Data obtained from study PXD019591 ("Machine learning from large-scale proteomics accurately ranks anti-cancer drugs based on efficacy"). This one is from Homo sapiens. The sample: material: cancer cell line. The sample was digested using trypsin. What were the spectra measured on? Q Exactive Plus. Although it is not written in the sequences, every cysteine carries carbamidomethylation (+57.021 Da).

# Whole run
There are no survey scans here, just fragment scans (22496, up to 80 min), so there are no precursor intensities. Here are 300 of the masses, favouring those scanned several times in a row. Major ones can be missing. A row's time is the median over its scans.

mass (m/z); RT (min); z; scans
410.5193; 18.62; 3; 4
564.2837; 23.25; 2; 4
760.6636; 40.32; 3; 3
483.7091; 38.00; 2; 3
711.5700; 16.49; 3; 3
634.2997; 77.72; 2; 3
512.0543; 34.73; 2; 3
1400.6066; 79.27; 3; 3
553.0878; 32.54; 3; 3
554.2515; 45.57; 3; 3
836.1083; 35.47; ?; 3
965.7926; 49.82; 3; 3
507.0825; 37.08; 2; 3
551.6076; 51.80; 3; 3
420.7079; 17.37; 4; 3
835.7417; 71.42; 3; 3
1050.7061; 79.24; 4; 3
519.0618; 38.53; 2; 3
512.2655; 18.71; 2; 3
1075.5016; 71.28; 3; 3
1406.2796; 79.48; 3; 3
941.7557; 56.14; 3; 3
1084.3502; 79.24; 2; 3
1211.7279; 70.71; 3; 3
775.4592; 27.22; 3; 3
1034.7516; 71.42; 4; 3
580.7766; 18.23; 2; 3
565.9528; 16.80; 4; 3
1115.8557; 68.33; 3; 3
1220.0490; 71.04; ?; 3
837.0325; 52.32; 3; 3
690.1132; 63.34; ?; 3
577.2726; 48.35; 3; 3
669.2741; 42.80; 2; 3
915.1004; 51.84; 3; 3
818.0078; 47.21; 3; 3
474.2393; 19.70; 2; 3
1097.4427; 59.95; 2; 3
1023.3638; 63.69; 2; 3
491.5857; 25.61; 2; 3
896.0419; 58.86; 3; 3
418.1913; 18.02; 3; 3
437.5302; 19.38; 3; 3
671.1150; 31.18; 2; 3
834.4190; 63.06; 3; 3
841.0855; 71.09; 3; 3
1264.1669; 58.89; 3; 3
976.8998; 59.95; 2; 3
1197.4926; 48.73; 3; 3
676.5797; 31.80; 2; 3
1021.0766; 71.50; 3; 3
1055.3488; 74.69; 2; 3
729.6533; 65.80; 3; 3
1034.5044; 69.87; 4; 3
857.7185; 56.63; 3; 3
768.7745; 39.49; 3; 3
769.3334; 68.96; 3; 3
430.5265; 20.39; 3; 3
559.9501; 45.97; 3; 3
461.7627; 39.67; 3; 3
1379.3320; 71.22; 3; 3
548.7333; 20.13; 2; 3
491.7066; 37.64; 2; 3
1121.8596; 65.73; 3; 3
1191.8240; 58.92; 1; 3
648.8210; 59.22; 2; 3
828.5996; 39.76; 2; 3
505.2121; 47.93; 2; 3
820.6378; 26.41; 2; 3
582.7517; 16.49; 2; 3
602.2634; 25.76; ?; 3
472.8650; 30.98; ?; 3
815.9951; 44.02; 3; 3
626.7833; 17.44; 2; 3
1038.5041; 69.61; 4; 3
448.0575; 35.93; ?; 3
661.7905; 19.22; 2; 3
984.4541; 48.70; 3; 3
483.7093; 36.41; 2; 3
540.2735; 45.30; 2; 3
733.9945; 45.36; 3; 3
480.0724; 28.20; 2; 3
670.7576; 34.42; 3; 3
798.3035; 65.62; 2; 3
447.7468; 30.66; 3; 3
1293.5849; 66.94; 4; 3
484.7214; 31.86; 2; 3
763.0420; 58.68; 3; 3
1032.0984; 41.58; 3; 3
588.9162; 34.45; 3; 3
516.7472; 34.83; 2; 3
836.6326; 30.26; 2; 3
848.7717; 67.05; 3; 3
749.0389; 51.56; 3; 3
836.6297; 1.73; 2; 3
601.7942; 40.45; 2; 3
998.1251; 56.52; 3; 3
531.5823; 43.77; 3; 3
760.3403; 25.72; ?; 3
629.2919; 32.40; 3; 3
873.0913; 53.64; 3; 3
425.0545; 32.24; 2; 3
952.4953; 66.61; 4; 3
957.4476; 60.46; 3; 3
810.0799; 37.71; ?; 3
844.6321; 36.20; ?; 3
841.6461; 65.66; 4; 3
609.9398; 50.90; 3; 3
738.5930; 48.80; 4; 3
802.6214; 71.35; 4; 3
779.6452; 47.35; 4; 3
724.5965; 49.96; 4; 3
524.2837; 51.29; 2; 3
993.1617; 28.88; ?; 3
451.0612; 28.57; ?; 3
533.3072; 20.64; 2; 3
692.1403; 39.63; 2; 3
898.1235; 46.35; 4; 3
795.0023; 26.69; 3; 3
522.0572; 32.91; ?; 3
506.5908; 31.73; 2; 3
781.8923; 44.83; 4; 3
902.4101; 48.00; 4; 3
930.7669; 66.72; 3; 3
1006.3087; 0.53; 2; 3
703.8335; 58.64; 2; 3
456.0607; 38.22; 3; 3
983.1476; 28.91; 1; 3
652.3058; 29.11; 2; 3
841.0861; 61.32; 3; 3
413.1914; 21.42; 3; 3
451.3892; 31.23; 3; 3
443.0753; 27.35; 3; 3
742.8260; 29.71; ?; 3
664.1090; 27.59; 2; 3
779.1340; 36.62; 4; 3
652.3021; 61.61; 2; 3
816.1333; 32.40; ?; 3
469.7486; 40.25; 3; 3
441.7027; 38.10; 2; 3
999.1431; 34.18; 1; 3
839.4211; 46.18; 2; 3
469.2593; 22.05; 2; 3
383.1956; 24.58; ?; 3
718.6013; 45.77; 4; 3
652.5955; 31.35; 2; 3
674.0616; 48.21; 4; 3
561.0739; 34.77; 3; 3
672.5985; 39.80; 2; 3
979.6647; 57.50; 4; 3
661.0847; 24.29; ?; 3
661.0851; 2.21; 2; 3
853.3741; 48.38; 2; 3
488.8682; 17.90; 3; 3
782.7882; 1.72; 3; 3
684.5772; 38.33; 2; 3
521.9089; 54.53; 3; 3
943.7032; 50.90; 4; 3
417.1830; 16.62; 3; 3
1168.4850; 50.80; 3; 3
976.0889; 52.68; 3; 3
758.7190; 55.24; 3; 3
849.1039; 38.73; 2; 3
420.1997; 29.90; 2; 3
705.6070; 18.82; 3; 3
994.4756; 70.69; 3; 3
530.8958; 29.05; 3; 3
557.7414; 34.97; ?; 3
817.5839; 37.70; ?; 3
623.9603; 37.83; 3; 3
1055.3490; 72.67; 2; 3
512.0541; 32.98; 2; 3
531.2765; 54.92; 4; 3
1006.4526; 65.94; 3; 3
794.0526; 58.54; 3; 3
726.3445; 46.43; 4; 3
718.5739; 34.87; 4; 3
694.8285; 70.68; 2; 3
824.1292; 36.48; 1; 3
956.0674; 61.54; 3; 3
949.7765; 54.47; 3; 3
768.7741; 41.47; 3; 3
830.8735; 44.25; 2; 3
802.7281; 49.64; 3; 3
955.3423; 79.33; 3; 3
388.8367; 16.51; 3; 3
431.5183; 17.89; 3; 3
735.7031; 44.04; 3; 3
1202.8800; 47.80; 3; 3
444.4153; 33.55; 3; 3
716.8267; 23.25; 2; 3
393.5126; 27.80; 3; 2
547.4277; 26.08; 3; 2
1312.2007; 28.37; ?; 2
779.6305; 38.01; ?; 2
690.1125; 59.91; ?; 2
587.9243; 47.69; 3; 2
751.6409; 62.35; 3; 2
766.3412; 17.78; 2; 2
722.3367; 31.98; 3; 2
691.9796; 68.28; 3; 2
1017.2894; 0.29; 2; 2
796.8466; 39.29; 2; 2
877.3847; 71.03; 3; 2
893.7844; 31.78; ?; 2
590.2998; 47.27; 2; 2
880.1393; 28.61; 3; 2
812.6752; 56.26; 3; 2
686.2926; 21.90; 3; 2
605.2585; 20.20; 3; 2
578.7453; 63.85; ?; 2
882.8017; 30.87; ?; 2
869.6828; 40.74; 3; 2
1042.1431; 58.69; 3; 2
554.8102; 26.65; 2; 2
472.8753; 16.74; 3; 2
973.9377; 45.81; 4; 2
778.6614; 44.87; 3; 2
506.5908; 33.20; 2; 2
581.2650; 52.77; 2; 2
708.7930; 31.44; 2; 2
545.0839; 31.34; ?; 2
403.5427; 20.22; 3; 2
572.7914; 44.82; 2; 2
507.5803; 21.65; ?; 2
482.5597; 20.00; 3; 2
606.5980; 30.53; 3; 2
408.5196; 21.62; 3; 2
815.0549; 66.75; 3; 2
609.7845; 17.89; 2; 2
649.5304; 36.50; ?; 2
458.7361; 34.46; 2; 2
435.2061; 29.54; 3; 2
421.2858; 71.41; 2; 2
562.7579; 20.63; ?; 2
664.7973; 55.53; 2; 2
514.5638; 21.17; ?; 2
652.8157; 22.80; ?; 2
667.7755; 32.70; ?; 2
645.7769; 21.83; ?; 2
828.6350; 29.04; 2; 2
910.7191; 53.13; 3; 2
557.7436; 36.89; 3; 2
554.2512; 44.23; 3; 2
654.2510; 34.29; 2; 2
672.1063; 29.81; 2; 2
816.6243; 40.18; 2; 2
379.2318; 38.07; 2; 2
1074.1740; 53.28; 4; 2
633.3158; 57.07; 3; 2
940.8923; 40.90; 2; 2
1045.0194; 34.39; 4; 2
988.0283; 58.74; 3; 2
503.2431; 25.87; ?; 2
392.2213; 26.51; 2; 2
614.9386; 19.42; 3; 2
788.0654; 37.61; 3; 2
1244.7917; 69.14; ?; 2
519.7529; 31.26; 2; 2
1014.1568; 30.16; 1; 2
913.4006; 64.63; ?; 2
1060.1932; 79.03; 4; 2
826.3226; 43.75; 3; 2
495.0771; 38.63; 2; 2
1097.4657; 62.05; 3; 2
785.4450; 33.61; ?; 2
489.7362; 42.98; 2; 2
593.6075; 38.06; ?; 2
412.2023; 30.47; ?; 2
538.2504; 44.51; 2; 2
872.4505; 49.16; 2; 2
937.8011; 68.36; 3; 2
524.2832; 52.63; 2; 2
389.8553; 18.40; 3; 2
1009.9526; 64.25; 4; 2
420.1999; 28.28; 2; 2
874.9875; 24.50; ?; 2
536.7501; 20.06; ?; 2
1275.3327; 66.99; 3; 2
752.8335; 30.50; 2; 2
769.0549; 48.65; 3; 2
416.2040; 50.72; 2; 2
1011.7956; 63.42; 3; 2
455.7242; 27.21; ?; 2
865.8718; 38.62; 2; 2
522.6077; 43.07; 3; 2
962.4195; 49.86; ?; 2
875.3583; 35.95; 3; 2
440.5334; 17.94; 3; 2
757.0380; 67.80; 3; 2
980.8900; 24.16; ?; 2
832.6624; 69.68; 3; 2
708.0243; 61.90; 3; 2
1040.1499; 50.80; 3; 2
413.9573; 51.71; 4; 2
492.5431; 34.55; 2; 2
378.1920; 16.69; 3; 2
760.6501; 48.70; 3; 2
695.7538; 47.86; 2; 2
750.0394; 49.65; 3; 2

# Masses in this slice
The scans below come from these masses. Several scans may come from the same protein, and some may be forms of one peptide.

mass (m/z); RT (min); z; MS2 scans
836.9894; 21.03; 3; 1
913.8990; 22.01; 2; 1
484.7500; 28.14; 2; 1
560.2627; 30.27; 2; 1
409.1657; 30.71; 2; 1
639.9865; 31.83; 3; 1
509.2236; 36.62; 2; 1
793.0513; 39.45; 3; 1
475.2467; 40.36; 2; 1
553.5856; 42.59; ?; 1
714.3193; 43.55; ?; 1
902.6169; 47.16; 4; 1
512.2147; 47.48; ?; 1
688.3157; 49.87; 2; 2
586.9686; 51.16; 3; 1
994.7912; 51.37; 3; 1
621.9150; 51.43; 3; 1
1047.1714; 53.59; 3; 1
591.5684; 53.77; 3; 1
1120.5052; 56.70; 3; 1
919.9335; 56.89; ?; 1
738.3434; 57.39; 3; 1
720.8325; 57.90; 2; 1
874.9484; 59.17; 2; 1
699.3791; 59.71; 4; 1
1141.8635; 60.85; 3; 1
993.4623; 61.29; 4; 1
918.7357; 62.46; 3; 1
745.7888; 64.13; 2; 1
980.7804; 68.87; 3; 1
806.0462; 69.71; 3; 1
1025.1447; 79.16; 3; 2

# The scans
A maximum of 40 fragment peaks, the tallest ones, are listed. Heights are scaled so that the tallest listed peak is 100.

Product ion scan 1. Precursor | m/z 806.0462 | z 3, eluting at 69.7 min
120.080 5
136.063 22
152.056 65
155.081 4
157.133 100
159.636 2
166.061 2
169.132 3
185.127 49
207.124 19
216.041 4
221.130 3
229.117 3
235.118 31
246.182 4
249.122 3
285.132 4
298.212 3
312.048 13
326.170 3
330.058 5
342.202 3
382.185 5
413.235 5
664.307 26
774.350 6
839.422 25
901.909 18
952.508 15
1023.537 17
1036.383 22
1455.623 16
Candidate peptides:
1. AILDIERPDLMIY(+79.97)EPHFTY (0.80)
2. AILDIERPDLMIYEPHFTY(+79.97) (0.05)
Same sequence; the site is what is uncertain.
Protein: Dematin (DMTN, Q08495)
Peaks accounted for (best match): immonium F 120.080, a2 157.133, b2 185.127, int(PH-CO) 207.124, immonium Y(ph) 216.041, int(FT-CO) 221.130, int(LD) 229.117, int(PH) 235.118, int(FT) 249.122, int(HF) 285.132, b3 298.212, int(PDL) 326.170, int(ILD) 342.202, int(PHF) 382.185, b4 413.235, y5 664.307, b9 1023.537, y7 1036.383

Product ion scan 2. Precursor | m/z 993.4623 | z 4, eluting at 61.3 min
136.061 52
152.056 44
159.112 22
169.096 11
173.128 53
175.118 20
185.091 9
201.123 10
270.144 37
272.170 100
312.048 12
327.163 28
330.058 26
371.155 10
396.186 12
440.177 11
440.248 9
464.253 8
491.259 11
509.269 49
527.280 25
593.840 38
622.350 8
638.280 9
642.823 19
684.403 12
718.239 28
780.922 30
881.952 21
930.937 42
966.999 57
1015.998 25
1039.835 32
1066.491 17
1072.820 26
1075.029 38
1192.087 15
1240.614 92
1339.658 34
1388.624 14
Candidate peptides:
1. SISVSALPASDS(+79.97)PTPSFSEGLSDTCIPLHASGRLT(+79.97)PR (0.25)
2. SIS(+79.97)VSALPASDSPTPSFSEGLSDTCIPLHASGRLT(+79.97)PR (0.25)
3. SISVS(+79.97)ALPASDSPTPSFSEGLSDTCIPLHASGRLT(+79.97)PR (0.10)
4. SISVSALPASDS(+79.97)PTPSFSEGLSDTCIPLHAS(+79.97)GRLTPR (0.05)
Same sequence; the site is what is uncertain.
Protein: Kinase suppressor of Ras 1 (KSR1, Q8IVT5), if the peptide is right
Peaks accounted for (best match): int(PA) 169.096, a2 173.128, y1 175.118, int(PS) 185.091, b2 201.123, b3-H2O 270.144, y2 272.170, int(PASD) 371.155, b6-H2O 527.280, y11-H3PO4(2+) 593.840, y11(2+) 642.823, y14-H3PO4(2+) 780.922, y16-H3PO4(2+) 881.952, y16(2+) 930.937, y18-H3PO4(2+) 966.999, y18(2+) 1015.998, y29(3+) 1072.820, y20-H3PO4(2+) 1075.029, y22-H3PO4(2+) 1192.087, y23-H3PO4(2+) 1240.614, y25-H3PO4(2+) 1339.658

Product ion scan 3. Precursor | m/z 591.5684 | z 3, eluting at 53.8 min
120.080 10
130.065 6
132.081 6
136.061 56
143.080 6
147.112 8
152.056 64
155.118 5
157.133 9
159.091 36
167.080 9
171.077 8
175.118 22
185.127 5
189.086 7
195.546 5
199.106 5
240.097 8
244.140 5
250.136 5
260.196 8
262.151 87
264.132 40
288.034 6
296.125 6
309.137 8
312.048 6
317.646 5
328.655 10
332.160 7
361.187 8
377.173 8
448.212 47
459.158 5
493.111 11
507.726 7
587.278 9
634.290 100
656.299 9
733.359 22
Candidate peptides:
1. STS(+79.97)PPPS(+79.97)PEVWADSR (0.90)
Protein: Dematin (DMTN, Q08495)
Peaks accounted for: immonium W 159.091, b2-H2O 171.077, y1 175.118, b2 189.086, y2-H2O 244.140, y2 262.151, y5-NH3(2+) 309.137, y5(2+) 317.646, y3 377.173, y4 448.212, int(S(+79.97)PPP) 459.158, y5 634.290, y6 733.359

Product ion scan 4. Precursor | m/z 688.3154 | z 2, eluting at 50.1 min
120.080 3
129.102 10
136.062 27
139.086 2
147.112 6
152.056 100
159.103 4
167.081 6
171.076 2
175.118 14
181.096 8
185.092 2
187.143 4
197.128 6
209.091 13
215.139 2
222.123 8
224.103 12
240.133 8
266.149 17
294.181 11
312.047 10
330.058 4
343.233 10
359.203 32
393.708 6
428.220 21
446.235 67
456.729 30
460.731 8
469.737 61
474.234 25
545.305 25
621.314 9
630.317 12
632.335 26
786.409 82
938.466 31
Candidate peptides:
1. (-17.03)-QPLTS(+79.97)PGSVSPSR (0.95)
Protein: Dematin (DMTN, Q08495)
Peaks accounted for: int(SP-H2O) 167.081, y1 175.118, a2 181.096, int(SP) 185.092, int(LT-CO) 187.143, int(LT-H2O) 197.128, b2 209.091, int(LT) 215.139, a3 294.181, y3 359.203, y8(2+) 393.708, y4-H2O 428.220, y4 446.235, y5 545.305, y6 632.335, y8 786.409

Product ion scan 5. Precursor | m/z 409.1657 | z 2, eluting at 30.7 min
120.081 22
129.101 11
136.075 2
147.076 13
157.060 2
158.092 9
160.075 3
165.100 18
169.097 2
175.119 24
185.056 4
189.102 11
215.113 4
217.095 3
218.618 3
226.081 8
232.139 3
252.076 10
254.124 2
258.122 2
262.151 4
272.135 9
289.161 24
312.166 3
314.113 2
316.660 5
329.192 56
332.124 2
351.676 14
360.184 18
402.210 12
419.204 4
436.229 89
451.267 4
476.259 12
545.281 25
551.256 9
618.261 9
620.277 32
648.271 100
Candidate peptides:
1. VS(+79.97)DFGGR (0.99)
Protein: Replication protein A 70 kDa DNA-binding subunit (RPA1, P27694)
Peaks accounted for: immonium F 120.081, y1-NH3 158.092, b2-H3PO4 169.097, y1 175.119, y2-NH3 215.113, y4(2+) 218.618, y2 232.139, y3-NH3 272.135, y3 289.161, y4-NH3 419.204, y4 436.229, y5 551.256, y6-H3PO4 620.277

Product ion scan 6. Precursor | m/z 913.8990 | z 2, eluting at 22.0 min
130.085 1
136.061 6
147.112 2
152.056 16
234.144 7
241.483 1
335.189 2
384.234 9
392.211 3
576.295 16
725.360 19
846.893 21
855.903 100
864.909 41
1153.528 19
Candidate peptides:
1. VQRPEDASGGSS(+79.97)PSGTSK (0.70)
2. VQRPEDAS(+79.97)GGSSPSGTSK (0.10)
3. VQRPEDASGGS(+79.97)SPSGTSK (0.05)
Same sequence; the site is what is uncertain.
Protein: Ena/VASP-like protein (EVL, Q9UI08)
Peaks accounted for (best match): y1-NH3 130.085, y1 147.112, y2 234.144, y3 335.189, b3 384.234, y4 392.211, y6 576.295, b6 725.360, prec-H3PO4(2+) 864.909, b12-H3PO4 1153.528

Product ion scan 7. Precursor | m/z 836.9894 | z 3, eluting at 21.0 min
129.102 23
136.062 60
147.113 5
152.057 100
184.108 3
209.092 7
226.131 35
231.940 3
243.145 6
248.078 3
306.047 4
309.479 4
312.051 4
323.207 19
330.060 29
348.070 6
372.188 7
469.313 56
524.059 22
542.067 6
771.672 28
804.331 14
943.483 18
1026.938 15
Candidate peptides: unidentified

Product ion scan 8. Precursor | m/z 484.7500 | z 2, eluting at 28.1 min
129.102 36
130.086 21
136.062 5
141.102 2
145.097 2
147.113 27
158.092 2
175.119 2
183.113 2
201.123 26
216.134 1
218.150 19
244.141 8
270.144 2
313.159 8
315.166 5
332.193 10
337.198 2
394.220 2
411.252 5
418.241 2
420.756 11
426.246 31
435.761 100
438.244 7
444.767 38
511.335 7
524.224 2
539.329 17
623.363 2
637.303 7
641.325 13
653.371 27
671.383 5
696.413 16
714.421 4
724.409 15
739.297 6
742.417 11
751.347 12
Candidate peptides:
1. RSS(+79.97)LLNAK (0.45)
2. RSS(+79.97)ILNAK (0.45)
I/L variants: identical fragment masses.
Protein: Rap guanine nucleotide exchange factor 6 (RAPGEF6, Q8TEU7) (or a close relative)
Peaks accounted for (best match): y1-H2O 129.102, y1-NH3 130.086, y1 147.113, y2-NH3 201.123, y2 218.150, b2 244.141, b3-H3PO4 313.159, y3-NH3 315.166, y3 332.193, b4-H3PO4 426.246, prec-H3PO4(2+) 435.761, b4 524.224, b5-H3PO4 539.329, b5 637.303, b6-H3PO4 653.371, y7-H3PO4 714.421, b7-H3PO4 724.409, b6 751.347

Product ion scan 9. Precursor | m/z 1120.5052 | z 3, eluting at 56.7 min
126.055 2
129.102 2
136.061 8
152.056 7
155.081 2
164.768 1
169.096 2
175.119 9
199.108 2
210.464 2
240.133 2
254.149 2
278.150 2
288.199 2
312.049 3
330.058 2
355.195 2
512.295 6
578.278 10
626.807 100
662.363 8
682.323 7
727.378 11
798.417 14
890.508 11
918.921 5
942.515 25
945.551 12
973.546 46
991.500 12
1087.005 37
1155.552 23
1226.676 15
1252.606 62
Candidate peptides:
1. T(+79.97)PPRDLPTIPGVTS(+79.97)PSSDEPPMEASQSHLR (0.45)
2. T(+79.97)PPRDLPTIPGVTSPSS(+79.97)DEPPMEASQSHLR (0.15)
3. T(+79.97)PPRDLPTIPGVTSPS(+79.97)SDEPPMEASQSHLR (0.15)
4. TPPRDLPT(+79.97)IPGVTS(+79.97)PSSDEPPMEASQSHLR (0.05)
Same sequence; the site is what is uncertain.
Protein: Eukaryotic translation initiation factor 4E-binding protein 1 (EIF4EBP1, Q13541), if the peptide is right
Peaks accounted for (best match): int(PG) 155.081, y1 175.119, int(PT) 199.108, int(PGV) 254.149, b3-H3PO4 278.150, y2 288.199, int(PGVT) 355.195, y4 512.295, y10(2+) 578.278, y11(2+) 626.807, b6-H3PO4 662.363, y12-H2O(2+) 682.323, y6 727.378, y7 798.417, y17-H3PO4(2+) 918.921, b9-H3PO4 973.546, y10 1155.552, b12-H3PO4 1226.676, y11 1252.606

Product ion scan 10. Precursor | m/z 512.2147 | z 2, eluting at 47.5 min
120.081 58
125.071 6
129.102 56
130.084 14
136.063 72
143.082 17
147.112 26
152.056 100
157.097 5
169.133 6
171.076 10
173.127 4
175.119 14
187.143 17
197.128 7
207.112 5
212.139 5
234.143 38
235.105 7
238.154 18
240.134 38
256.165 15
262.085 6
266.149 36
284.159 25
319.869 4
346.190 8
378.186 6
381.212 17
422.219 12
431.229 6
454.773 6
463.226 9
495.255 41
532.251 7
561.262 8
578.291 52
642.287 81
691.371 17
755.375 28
Candidate peptides:
1. S(+79.97)TLM(+15.99)NFSK (0.75)
2. ST(+79.97)LM(+15.99)NFSK (0.25)
Same sequence; the site is what is uncertain.
Protein: Stonin-2 (STON2, Q8WXE9)
Peaks accounted for (best match): immonium F 120.081, y1-H2O 129.102, y1-NH3 130.084, y1 147.112, b2-H3PO4 171.076, y2 234.143, b3-H3PO4 284.159, y6-CH4SO(2+) 346.190, y6(2+) 378.186, y3 381.212, prec-H3PO4(2+) 463.226, y4 495.255, y5-CH4SO 578.291, y5 642.287, y6-CH4SO 691.371, y6 755.375

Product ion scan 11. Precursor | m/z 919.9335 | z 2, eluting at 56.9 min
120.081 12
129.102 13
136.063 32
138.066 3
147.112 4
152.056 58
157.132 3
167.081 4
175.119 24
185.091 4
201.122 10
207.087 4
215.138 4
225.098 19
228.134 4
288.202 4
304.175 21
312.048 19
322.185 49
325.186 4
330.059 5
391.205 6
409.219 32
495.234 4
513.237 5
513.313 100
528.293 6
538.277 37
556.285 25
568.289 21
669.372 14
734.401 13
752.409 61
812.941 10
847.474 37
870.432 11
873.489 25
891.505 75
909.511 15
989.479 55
Candidate peptides:
1. ALHSFIT(+79.97)PPTT(+79.97)PQLR (0.85)
2. ALHSFIT(+79.97)PPT(+79.97)TPQLR (0.10)
Same sequence; the site is what is uncertain.
Protein: Kinase suppressor of Ras 1 (KSR1, Q8IVT5)
Peaks accounted for (best match): immonium F 120.081, a2 157.132, y1 175.119, int(HS-H2O) 207.087, int(HS) 225.098, y2 288.202, b3-H2O 304.175, b3 322.185, b4-H2O 391.205, b4 409.219, y4 513.313, a5 528.293, b5-H2O 538.277, b5 556.285, b6 669.372, b7-H3PO4 752.409, y8-H3PO4 891.505, y8 989.479

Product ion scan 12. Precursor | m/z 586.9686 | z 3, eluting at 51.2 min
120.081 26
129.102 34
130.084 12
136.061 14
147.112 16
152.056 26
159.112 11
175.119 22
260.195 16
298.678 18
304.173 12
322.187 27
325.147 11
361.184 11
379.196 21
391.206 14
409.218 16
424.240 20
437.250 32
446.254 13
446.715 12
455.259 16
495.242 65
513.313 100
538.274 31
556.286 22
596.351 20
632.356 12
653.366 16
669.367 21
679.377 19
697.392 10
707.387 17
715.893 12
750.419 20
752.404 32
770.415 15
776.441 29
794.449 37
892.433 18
Compared with scan 11, this peptide measures about 79.97 Da lighter. Recurring here: scan 11's b3, b4, b5, b6, y1 and y4.
Candidate peptides:
1. ALHSFITPPTT(+79.97)PQLR (0.98)
Protein: Kinase suppressor of Ras 1 (KSR1, Q8IVT5)
Peaks accounted for: immonium F 120.081, y1 175.119, y5-H3PO4(2+) 298.678, b3-H2O 304.173, b3 322.187, b4-H2O 391.206, b4 409.218, y8-H3PO4(2+) 446.254, y7(2+) 446.715, y8(2+) 495.242, y4 513.313, b5-H2O 538.274, b5 556.286, y5-H3PO4 596.351, b6 669.367, y6-H3PO4 697.392, b7-H2O 752.404, b7 770.415, y7-H3PO4 794.449, y7 892.433

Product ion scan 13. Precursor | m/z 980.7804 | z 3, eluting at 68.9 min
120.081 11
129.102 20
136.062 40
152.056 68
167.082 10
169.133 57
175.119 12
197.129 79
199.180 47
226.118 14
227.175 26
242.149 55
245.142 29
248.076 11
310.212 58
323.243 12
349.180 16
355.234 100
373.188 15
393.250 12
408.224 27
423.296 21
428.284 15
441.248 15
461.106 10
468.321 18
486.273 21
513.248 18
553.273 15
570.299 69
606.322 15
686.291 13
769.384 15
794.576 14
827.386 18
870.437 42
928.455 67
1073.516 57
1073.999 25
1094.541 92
Candidate peptides: no confident match

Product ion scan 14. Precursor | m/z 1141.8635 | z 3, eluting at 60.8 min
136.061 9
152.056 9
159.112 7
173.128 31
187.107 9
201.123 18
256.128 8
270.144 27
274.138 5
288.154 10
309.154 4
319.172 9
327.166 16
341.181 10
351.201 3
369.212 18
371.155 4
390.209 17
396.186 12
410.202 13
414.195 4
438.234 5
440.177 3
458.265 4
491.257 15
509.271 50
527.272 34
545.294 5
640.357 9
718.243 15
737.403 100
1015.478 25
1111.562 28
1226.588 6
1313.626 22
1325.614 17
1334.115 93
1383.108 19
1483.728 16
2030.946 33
Candidate peptides:
1. SISVSALPASDS(+79.97)PTPSFSEGLSDTCIPLHASGR (0.45)
2. SISVSALPASDSPT(+79.97)PSFSEGLSDTCIPLHASGR (0.25)
3. SISVSALPAS(+79.97)DSPTPSFSEGLSDTCIPLHASGR (0.10)
Same sequence; the site is what is uncertain.
Protein: Kinase suppressor of Ras 1 (KSR1, Q8IVT5), if the peptide is right
Peaks accounted for (best match): int(SV-CO) 159.112, a2 173.128, int(SV) 187.107, b2 201.123, int(PAS) 256.128, b3-H2O 270.144, int(SVS) 274.138, b3 288.154, y3 319.172, int(SALP) 369.212, int(PASD) 371.155, y4 390.209, y5 527.272, b6 545.294, y6 640.357, y7 737.403, y10 1111.562, y11 1226.588, y12 1313.626, y14 1483.728, y19 2030.946

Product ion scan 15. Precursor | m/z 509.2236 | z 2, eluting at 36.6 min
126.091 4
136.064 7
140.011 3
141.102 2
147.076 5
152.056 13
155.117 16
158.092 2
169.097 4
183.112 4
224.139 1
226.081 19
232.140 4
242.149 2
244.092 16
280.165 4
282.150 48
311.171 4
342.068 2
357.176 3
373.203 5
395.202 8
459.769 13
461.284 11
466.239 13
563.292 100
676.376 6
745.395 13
Candidate peptides:
1. SSS(+79.97)LPAYGR (0.98)
Protein: Dematin (DMTN, Q08495)
Peaks accounted for: int(PA-CO) 141.102, a2 147.076, y1-NH3 158.092, int(PA) 169.097, y2 232.140, b3-H3PO4 244.092, y5(2+) 282.150, b3 342.068, b4-H3PO4 357.176, y7-H3PO4(2+) 373.203, y3 395.202, y4 466.239, y5 563.292, y6 676.376, y7-H3PO4 745.395

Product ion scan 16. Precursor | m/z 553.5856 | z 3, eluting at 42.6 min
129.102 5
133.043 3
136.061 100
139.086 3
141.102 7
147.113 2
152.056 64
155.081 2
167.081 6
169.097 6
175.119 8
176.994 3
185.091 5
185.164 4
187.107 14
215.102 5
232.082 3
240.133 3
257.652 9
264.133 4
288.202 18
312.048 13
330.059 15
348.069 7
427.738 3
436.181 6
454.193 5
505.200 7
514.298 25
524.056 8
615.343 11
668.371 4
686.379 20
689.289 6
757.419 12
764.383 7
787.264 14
Candidate peptides:
1. SPS(+79.97)PPDGSPAATPEIR (0.55)
2. SPSPPDGS(+79.97)PAATPEIR (0.25)
3. S(+79.97)PSPPDGSPAATPEIR (0.20)
Same sequence; the site is what is uncertain.
Protein: Myc box-dependent-interacting protein 1 (BIN1, O00499)
Peaks accounted for (best match): b2-H2O 167.081, y1 175.119, b2 185.091, int(PAA) 240.133, y4(2+) 257.652, y2 288.202, y8(2+) 427.738, int(PPDGS) 454.193, y4 514.298, y5 615.343, y6-H2O 668.371, y6 686.379, y7 757.419, b8-H2O 787.264

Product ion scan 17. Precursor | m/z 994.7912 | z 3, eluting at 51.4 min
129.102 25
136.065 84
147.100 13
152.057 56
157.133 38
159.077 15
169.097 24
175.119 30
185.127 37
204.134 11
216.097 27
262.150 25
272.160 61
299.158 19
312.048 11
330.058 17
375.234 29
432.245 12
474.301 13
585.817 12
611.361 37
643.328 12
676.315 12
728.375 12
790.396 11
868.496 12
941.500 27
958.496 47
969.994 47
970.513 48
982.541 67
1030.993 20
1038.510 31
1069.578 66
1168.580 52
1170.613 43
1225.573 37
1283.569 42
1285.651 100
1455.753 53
Candidate peptides:
1. ALNTTDSSSS(+79.97)PSLADGIDTSGGGSIHVISR (0.35)
2. ALNTTDSS(+79.97)SSPSLADGIDTSGGGSIHVISR (0.15)
3. ALNTTDS(+79.97)SSSPSLADGIDTSGGGSIHVISR (0.10)
4. ALNTTDSSS(+79.97)SPSLADGIDTSGGGSIHVISR (0.10)
Same sequence; the site is what is uncertain.
Protein: Nuclear receptor subfamily 2 group C member 2 (NR2C2, P49116), if the peptide is right
Peaks accounted for (best match): a2 157.133, y1 175.119, b2 185.127, int(NT) 216.097, y2 262.150, int(SLA) 272.160, y3 375.234, y4 474.301, y12(2+) 585.817, y5 611.361, y13(2+) 643.328, y15(2+) 728.375, y8 868.496, y20(2+) 969.994, y10 982.541, y11 1069.578, y12 1170.613, y26-NH3(2+) 1283.569, y13 1285.651, y15 1455.753

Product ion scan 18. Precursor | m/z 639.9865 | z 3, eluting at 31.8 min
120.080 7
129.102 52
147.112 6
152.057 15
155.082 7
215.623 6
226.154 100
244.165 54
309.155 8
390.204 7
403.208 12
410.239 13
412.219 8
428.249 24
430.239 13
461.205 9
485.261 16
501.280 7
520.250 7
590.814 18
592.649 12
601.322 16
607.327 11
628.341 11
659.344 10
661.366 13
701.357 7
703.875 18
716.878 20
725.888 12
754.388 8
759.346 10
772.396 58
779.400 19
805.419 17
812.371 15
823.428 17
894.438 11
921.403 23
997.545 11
Candidate peptides:
1. SGPKPFSAPKPQTS(+79.97)PSPK (0.80)
2. SGPKPFSAPKPQT(+79.97)SPSPK (0.10)
Same sequence; the site is what is uncertain.
Protein: Adenylyl cyclase-associated protein 1 (CAP1, Q01518)
Peaks accounted for (best match): immonium F 120.080, y1-H2O 129.102, y1 147.112, y2-H2O 226.154, y2 244.165, y4-H2O 410.239, y8-H3PO4(2+) 412.219, y4 428.249, y8(2+) 461.205, prec-H3PO4(3+) 607.327, int(PKPFSA) 628.341, b7 701.357, y14-H3PO4(2+) 725.888, b8-H2O 754.388, b8 772.396, y8-H3PO4 823.428, y8 921.403, b10 997.545

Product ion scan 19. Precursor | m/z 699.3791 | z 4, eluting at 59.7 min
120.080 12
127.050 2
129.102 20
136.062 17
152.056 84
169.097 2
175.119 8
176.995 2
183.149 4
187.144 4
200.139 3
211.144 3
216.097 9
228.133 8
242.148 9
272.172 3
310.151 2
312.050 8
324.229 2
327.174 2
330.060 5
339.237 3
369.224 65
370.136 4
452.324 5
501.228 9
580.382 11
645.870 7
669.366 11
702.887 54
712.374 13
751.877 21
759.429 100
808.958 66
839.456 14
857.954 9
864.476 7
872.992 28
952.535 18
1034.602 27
Candidate peptides:
1. GDTNIKPILQVINIRPITTGNS(+79.97)PPR (0.65)
2. GDTNIKPILQVINIRPIT(+79.97)TGNSPPR (0.15)
3. GDTNIKPILQVINIRPITT(+79.97)GNSPPR (0.10)
Same sequence; the site is what is uncertain.
Protein: Replication protein A 70 kDa DNA-binding subunit (RPA1, P27694)
Peaks accounted for (best match): y1 175.119, int(PI-CO) 183.149, int(NI-CO) 200.139, int(PI) 211.144, int(TN) 216.097, int(NI) 228.133, int(LQ) 242.148, y2 272.172, int(PIL) 324.229, int(IKP) 339.237, y3 369.224, b4-H2O 370.136, int(IKPI) 452.324, b5 501.228, y12-H3PO4(2+) 645.870, y13-H3PO4(2+) 702.887, y13(2+) 751.877, y14-H3PO4(2+) 759.429, y15-H3PO4(2+) 808.958, b8 839.456, y15(2+) 857.954, y16-H3PO4(2+) 872.992, b9 952.535, y19-H3PO4(2+) 1034.602

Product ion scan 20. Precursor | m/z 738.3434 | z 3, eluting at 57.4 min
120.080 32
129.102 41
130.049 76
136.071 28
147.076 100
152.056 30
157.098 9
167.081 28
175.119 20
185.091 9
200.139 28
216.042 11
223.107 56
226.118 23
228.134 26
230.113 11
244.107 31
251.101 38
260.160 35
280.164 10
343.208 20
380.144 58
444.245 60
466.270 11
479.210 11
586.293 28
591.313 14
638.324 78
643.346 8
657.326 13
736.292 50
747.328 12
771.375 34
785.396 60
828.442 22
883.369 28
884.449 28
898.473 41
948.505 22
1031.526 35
Candidate peptides:
1. KTPQGPPEIY(+79.97)SDTQFPSLQ (0.45)
2. KTPQGPPEIYS(+79.97)DTQFPSLQ (0.30)
3. KTPQGPPEIYSDT(+79.97)QFPSLQ (0.10)
Same sequence; the site is what is uncertain.
Protein: Protein CDV3 homolog (CDV3, Q9UKY7)
Peaks accounted for (best match): immonium F 120.080, y1-NH3 130.049, y1 147.076, immonium Y(ph) 216.042, b4(2+) 228.134, y2 260.160, y4 444.245, y5 591.313, b9 948.505

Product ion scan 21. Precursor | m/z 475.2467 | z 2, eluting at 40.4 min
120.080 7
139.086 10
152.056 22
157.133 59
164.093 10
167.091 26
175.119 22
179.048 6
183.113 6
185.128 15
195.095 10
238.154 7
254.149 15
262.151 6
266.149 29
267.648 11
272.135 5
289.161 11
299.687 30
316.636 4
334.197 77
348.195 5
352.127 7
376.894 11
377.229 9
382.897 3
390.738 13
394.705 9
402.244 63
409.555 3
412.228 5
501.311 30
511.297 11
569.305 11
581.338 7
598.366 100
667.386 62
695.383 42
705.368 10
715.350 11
Candidate peptides:
1. AIS(+79.97)PVLNR (0.99)
Protein: PDZ domain-containing protein 8 (PDZD8, Q8NEN9)
Peaks accounted for: a2 157.133, y1 175.119, b2 185.128, b3-H3PO4 254.149, y2-NH3 272.135, y2 289.161, y5(2+) 299.687, y6-H3PO4(2+) 334.197, b3 352.127, y7-H3PO4(2+) 390.738, y3 402.244, y4 501.311, y5-NH3 581.338, y5 598.366, y6-H3PO4 667.386

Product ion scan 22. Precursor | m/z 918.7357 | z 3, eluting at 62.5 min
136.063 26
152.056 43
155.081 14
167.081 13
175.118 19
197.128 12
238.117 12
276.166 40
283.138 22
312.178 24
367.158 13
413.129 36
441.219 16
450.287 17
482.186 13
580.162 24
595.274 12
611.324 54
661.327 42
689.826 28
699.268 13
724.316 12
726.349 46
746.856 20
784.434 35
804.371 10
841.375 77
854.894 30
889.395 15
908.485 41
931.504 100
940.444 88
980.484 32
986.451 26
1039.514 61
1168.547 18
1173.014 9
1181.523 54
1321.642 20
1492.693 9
Candidate peptides:
1. (-17.03)-QIPS(+79.97)AEDLETDGGGPGQVVDDGLEHR (0.90)
2. (-17.03)-QIPSAEDLET(+79.97)DGGGPGQVVDDGLEHR (0.10)
Same sequence; the site is what is uncertain.
Protein: Histone deacetylase 7 (HDAC7, Q8WUI4)
Peaks accounted for (best match): int(GP) 155.081, y1 175.118, a2 197.128, int(PGQ) 283.138, y2 312.178, y3 441.219, int(PS(+79.97)AED) 580.162, y5 611.324, y12(2+) 661.327, y6 726.349, y15(2+) 746.856, y16(2+) 804.371, y7 841.375, y17(2+) 854.894, y8 940.444, y9 1039.514, y12 1321.642, y15 1492.693

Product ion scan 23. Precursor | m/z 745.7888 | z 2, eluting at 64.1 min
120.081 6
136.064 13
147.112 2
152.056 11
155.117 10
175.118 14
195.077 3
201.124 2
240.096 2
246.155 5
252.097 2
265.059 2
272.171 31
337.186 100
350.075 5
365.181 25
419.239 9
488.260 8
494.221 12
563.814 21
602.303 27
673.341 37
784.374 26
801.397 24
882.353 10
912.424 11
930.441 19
Candidate peptides:
1. (-17.03)-QAS(+79.97)LEQANS(+79.97)FPR (0.99)
Protein: Myc target protein 1 (MYCT1, Q8N699)
Peaks accounted for: immonium F 120.081, y1 175.118, b3-H3PO4 252.097, y2 272.171, b3 350.075, b4-H3PO4 365.181, y3 419.239, y4-H3PO4 488.260, b5-H3PO4 494.221, y5-H3PO4 602.303, y6-H3PO4 673.341, y7-H3PO4 801.397, y7-NH3 882.353, y8-H3PO4 930.441

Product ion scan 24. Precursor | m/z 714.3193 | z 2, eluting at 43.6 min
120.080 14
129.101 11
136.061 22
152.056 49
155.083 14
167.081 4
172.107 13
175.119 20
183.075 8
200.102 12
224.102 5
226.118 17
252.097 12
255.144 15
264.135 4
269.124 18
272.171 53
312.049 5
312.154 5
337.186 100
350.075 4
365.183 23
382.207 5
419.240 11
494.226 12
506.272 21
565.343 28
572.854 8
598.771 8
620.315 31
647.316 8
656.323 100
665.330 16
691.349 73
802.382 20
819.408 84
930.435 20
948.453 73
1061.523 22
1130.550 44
Relative to scan 23, the neutral mass is about 62.94 Da lighter. The peaks in common include that scan's y1, y2 and y3.
Candidate peptides:
1. QAS(+79.97)LEQANSFPR (0.99)
Protein: Myc target protein 1 (MYCT1, Q8N699)
Peaks accounted for: immonium F 120.080, a2 172.107, y1 175.119, b2-NH3 183.075, b2 200.102, y2-NH3 255.144, b3-H3PO4 269.124, y2 272.171, b3-NH3 350.075, b4-H3PO4 382.207, y3 419.240, y4 506.272, y5 620.315, prec-H3PO4(2+) 665.330, y6 691.349, y7-NH3 802.382, y7 819.408, y8-H2O 930.435, y8 948.453, y9 1061.523, y10-H3PO4 1130.550

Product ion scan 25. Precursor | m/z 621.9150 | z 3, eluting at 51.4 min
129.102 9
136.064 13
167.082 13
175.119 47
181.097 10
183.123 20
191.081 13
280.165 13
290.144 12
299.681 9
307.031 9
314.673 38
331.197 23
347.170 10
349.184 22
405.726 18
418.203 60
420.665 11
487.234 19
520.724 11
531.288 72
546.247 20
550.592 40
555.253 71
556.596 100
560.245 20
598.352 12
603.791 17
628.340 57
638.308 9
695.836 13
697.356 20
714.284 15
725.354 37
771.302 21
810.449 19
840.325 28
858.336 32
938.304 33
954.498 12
Candidate peptides:
1. (-17.03)-QPS(+79.97)PSHDGSLS(+79.97)PLQDR (0.95)
Protein: Protein phosphatase 1 regulatory subunit 14A (PPP1R14A, Q96A00)
Peaks accounted for: y1 175.119, a2 181.097, b2-H2O 191.081, y2 290.144, y5(2+) 314.673, y6-H3PO4(2+) 349.184, y7-H3PO4(2+) 405.726, y3 418.203, y4 531.288, y11-H3PO4(2+) 603.791, y5 628.340, y13-H3PO4(2+) 695.836, y6-H3PO4 697.356, b7-H3PO4 714.284, b8-H3PO4 771.302, y7-H3PO4 810.449, b9-H3PO4 858.336, b9-H2O 938.304, y9-H3PO4 954.498

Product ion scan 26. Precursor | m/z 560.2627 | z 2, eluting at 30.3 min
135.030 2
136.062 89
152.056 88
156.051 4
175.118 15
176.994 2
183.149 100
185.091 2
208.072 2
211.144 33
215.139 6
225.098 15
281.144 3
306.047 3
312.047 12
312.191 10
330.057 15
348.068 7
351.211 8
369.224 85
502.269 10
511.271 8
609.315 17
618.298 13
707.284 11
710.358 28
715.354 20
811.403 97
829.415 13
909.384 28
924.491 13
Candidate peptides:
1. PITTGNS(+79.97)PPR (0.99)
Protein: Replication protein A 70 kDa DNA-binding subunit (RPA1, P27694)
Peaks accounted for: y1 175.118, a2 183.149, b2 211.144, int(IT) 215.139, b3 312.191, y3-H2O 351.211, y3 369.224, prec-H3PO4(2+) 511.271, y6-H3PO4 609.315, y6 707.284, y7-H3PO4 710.358, y8-H3PO4 811.403, y8 909.384, y9-H3PO4 924.491

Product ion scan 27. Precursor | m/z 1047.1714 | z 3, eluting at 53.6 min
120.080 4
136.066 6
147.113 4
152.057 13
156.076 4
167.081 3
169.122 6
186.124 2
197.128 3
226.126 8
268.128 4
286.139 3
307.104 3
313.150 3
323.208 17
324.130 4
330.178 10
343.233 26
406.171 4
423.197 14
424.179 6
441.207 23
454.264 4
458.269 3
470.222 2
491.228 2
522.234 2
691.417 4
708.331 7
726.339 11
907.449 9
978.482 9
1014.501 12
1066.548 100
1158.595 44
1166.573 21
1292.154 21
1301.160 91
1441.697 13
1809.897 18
Candidate peptides:
1. GSVS(+79.97)QPSTPSPPKPTGIFQTSANSSFEPVK (0.45)
2. GS(+79.97)VSQPSTPSPPKPTGIFQTSANSSFEPVK (0.40)
3. GSVSQPST(+79.97)PSPPKPTGIFQTSANSSFEPVK (0.05)
Same sequence; the site is what is uncertain.
Protein: Protein transport protein Sec16A (SEC16A, O15027)
Peaks accounted for (best match): immonium F 120.080, y1 147.113, int(PV) 197.128, int(PST-H2O) 268.128, int(PST) 286.139, b4-H3PO4 313.150, int(PPK) 323.208, y3 343.233, b5-H3PO4 441.207, y4-H2O 454.264, int(PSTPS) 470.222, b8-H3PO4 726.339, y8 907.449, y9 978.482, prec-H3PO4(3+) 1014.501, y20(2+) 1066.548, y22(2+) 1158.595, y11 1166.573, y25-H2O(2+) 1292.154, y25(2+) 1301.160, y13 1441.697, y17 1809.897

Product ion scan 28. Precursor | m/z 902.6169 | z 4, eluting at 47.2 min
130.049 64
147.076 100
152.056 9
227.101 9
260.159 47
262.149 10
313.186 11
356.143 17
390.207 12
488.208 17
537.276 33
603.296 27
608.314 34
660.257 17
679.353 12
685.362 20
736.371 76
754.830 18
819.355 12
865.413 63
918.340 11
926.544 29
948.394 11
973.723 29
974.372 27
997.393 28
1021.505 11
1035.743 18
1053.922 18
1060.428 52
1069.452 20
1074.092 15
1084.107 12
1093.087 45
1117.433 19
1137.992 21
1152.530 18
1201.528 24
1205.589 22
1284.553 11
Candidate peptides:
1. TRDDGDEEGLLT(+79.97)HSEEELEHSQDTDADDGALQ (0.50)
2. TRDDGDEEGLLTHS(+79.97)EEELEHSQDTDADDGALQ (0.50)
Same sequence; the site is what is uncertain.
Protein: RNA-binding protein Raly (RALY, Q9UKM9)
Peaks accounted for (best match): y1-NH3 130.049, y1 147.076, y2 260.159, y3-H2O 313.186, b4 488.208, b6 660.257, b14-H3PO4(2+) 754.830, b15-H3PO4(2+) 819.355, b8 918.340, b17-H3PO4(2+) 948.394, b25(3+) 973.723, b27(3+) 1035.743, b18(2+) 1053.922, b19-H3PO4(2+) 1069.452, b29(3+) 1093.087, y30(3+) 1117.433, b20-H3PO4(2+) 1137.992, b11 1201.528

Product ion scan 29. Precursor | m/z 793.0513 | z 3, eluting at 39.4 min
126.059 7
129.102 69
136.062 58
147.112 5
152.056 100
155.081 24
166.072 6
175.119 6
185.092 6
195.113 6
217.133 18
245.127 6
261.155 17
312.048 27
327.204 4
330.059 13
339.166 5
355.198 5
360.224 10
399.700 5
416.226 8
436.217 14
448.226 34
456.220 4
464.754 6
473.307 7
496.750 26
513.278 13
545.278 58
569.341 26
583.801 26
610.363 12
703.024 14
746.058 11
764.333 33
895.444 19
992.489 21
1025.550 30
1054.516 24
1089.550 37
Candidate peptides:
1. TRS(+79.97)EPLPPSATAPPPPGPM(+15.99)QPR (0.50)
2. T(+79.97)RSEPLPPSATAPPPPGPM(+15.99)QPR (0.40)
Same sequence; the site is what is uncertain.
Protein: Histone deacetylase 7 (HDAC7, Q8WUI4)
Peaks accounted for (best match): y1 175.119, y7(2+) 399.700, y8-CH4SO(2+) 416.226, y8(2+) 448.226, b4-H3PO4 456.220, y9-CH4SO(2+) 464.754, y9(2+) 496.750, y10-CH4SO(2+) 513.278, y10(2+) 545.278, b6 764.333, y8 895.444, y9 992.489, y10-CH4SO 1025.550, y10 1089.550

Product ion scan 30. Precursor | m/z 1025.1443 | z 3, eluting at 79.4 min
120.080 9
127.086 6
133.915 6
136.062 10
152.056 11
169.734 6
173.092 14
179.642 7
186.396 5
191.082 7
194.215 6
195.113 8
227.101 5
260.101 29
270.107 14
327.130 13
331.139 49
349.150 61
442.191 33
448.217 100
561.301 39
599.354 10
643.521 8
Candidate peptides: no peptide assigned

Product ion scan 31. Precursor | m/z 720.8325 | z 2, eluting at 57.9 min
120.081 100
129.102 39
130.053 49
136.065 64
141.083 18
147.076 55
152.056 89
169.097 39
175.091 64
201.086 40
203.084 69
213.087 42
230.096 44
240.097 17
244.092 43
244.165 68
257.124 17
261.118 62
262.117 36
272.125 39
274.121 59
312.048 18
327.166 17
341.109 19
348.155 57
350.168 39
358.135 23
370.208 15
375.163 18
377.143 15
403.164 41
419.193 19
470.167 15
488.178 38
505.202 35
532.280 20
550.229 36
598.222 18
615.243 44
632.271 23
Candidate peptides:
1. MAAEFIQQFNNQ (0.99)
Protein: Vesicle-fusing ATPase (NSF, P46459)
Peaks accounted for: immonium F 120.081, y1 147.076, a2 175.091, b2 203.084, y2-NH3 244.092, y2 261.118, int(AAE) 272.125, b3 274.121, int(AEF) 348.155, y3-NH3 358.135, int(IQQ) 370.208, y3 375.163, b4 403.164, int(AAEF) 419.193, y4-NH3 505.202, b5 550.229

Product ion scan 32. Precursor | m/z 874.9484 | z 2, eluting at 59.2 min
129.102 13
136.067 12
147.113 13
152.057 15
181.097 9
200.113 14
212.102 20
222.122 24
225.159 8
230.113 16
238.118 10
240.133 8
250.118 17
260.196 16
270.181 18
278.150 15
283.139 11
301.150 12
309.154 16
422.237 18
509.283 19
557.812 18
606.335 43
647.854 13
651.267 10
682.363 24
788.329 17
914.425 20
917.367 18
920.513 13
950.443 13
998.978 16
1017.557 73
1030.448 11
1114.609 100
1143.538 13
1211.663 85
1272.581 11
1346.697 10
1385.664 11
Candidate peptides:
1. VGLST(+79.97)PPPPAYESIIK (0.80)
2. VGLS(+79.97)TPPPPAYESIIK (0.20)
Same sequence; the site is what is uncertain.
Protein: Myc target protein 1 (MYCT1, Q8N699)
Peaks accounted for (best match): a2 129.102, y1 147.113, y2 260.196, b3 270.181, y9(2+) 509.283, y10(2+) 557.812, y11(2+) 606.335, y12-H3PO4(2+) 647.854, y8 920.513, y9 1017.557, y10 1114.609, y11 1211.663

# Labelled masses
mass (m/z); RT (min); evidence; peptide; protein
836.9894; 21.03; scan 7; unknown; -
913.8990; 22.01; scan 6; VQRPEDASGGSS(+79.97)PSGTSK (site uncertain); EVL
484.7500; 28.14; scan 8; RSS(+79.97)LLNAK (I or L uncertain); RAPGEF6 (or a close relative)
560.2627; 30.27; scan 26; PITTGNS(+79.97)PPR; RPA1
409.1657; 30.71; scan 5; VS(+79.97)DFGGR; RPA1
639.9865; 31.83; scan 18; SGPKPFSAPKPQTS(+79.97)PSPK (site uncertain); CAP1
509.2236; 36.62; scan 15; SSS(+79.97)LPAYGR; DMTN
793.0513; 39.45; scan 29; TRS(+79.97)EPLPPSATAPPPPGPM(+15.99)QPR (site uncertain); HDAC7
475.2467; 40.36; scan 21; AIS(+79.97)PVLNR; PDZD8
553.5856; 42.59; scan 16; SPS(+79.97)PPDGSPAATPEIR (site uncertain); BIN1
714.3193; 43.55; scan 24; QAS(+79.97)LEQANSFPR; MYCT1
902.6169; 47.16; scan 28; TRDDGDEEGLLT(+79.97)HSEEELEHSQDTDADDGALQ (site uncertain); RALY
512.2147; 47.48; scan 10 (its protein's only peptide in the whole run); S(+79.97)TLM(+15.99)NFSK (site uncertain); STON2 (rests on one peptide)
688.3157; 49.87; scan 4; (-17.03)-QPLTS(+79.97)PGSVSPSR; DMTN
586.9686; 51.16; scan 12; ALHSFITPPTT(+79.97)PQLR; KSR1
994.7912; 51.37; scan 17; ALNTTDSSSS(+79.97)PSLADGIDTSGGGSIHVISR (only a guess); NR2C2, if the peptide is right
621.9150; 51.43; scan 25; (-17.03)-QPS(+79.97)PSHDGSLS(+79.97)PLQDR; PPP1R14A
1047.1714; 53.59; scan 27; GSVS(+79.97)QPSTPSPPKPTGIFQTSANSSFEPVK (site uncertain); SEC16A
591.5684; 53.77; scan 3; STS(+79.97)PPPS(+79.97)PEVWADSR; DMTN
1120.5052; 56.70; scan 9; T(+79.97)PPRDLPTIPGVTS(+79.97)PSSDEPPMEASQSHLR (only a guess); EIF4EBP1, if the peptide is right
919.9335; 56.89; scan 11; ALHSFIT(+79.97)PPTT(+79.97)PQLR (site uncertain); KSR1
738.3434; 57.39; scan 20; KTPQGPPEIY(+79.97)SDTQFPSLQ (site uncertain); CDV3
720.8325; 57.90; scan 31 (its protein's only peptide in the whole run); MAAEFIQQFNNQ; NSF (rests on one peptide)
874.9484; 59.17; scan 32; VGLST(+79.97)PPPPAYESIIK (site uncertain); MYCT1
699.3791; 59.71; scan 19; GDTNIKPILQVINIRPITTGNS(+79.97)PPR (site uncertain); RPA1
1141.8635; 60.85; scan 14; SISVSALPASDS(+79.97)PTPSFSEGLSDTCIPLHASGR (only a guess); KSR1, if the peptide is right
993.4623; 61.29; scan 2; SISVSALPASDS(+79.97)PTPSFSEGLSDTCIPLHASGRLT(+79.97)PR (only a guess); KSR1, if the peptide is right
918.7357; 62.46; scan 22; (-17.03)-QIPS(+79.97)AEDLETDGGGPGQVVDDGLEHR (site uncertain); HDAC7
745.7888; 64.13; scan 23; (-17.03)-QAS(+79.97)LEQANS(+79.97)FPR; MYCT1
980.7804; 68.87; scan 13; unknown; -
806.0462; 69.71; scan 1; AILDIERPDLMIY(+79.97)EPHFTY (site uncertain); DMTN
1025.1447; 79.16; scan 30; unknown; -

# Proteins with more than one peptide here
- Scans 1, 3, 4 and 15: 4 peptides of Dematin (DMTN, Q08495). These scans cover residues 7-19, 52-70, 90-104 and 287-295 of its 405 residues.
- Scans 5, 19 and 26: 3 peptides of Replication protein A 70 kDa DNA-binding subunit (RPA1, P27694). These scans cover residues 17-41 and 383-389 of its 616 residues.
- Scans 22 and 29: 2 peptides of Histone deacetylase 7 (HDAC7, Q8WUI4). These scans cover residues 356-377 and 402-427 of its 952 residues.
- Scans 23, 24 and 32: 2 peptides of Myc target protein 1 (MYCT1, Q8N699). These scans cover residues 147-158 and 215-230 of its 235 residues.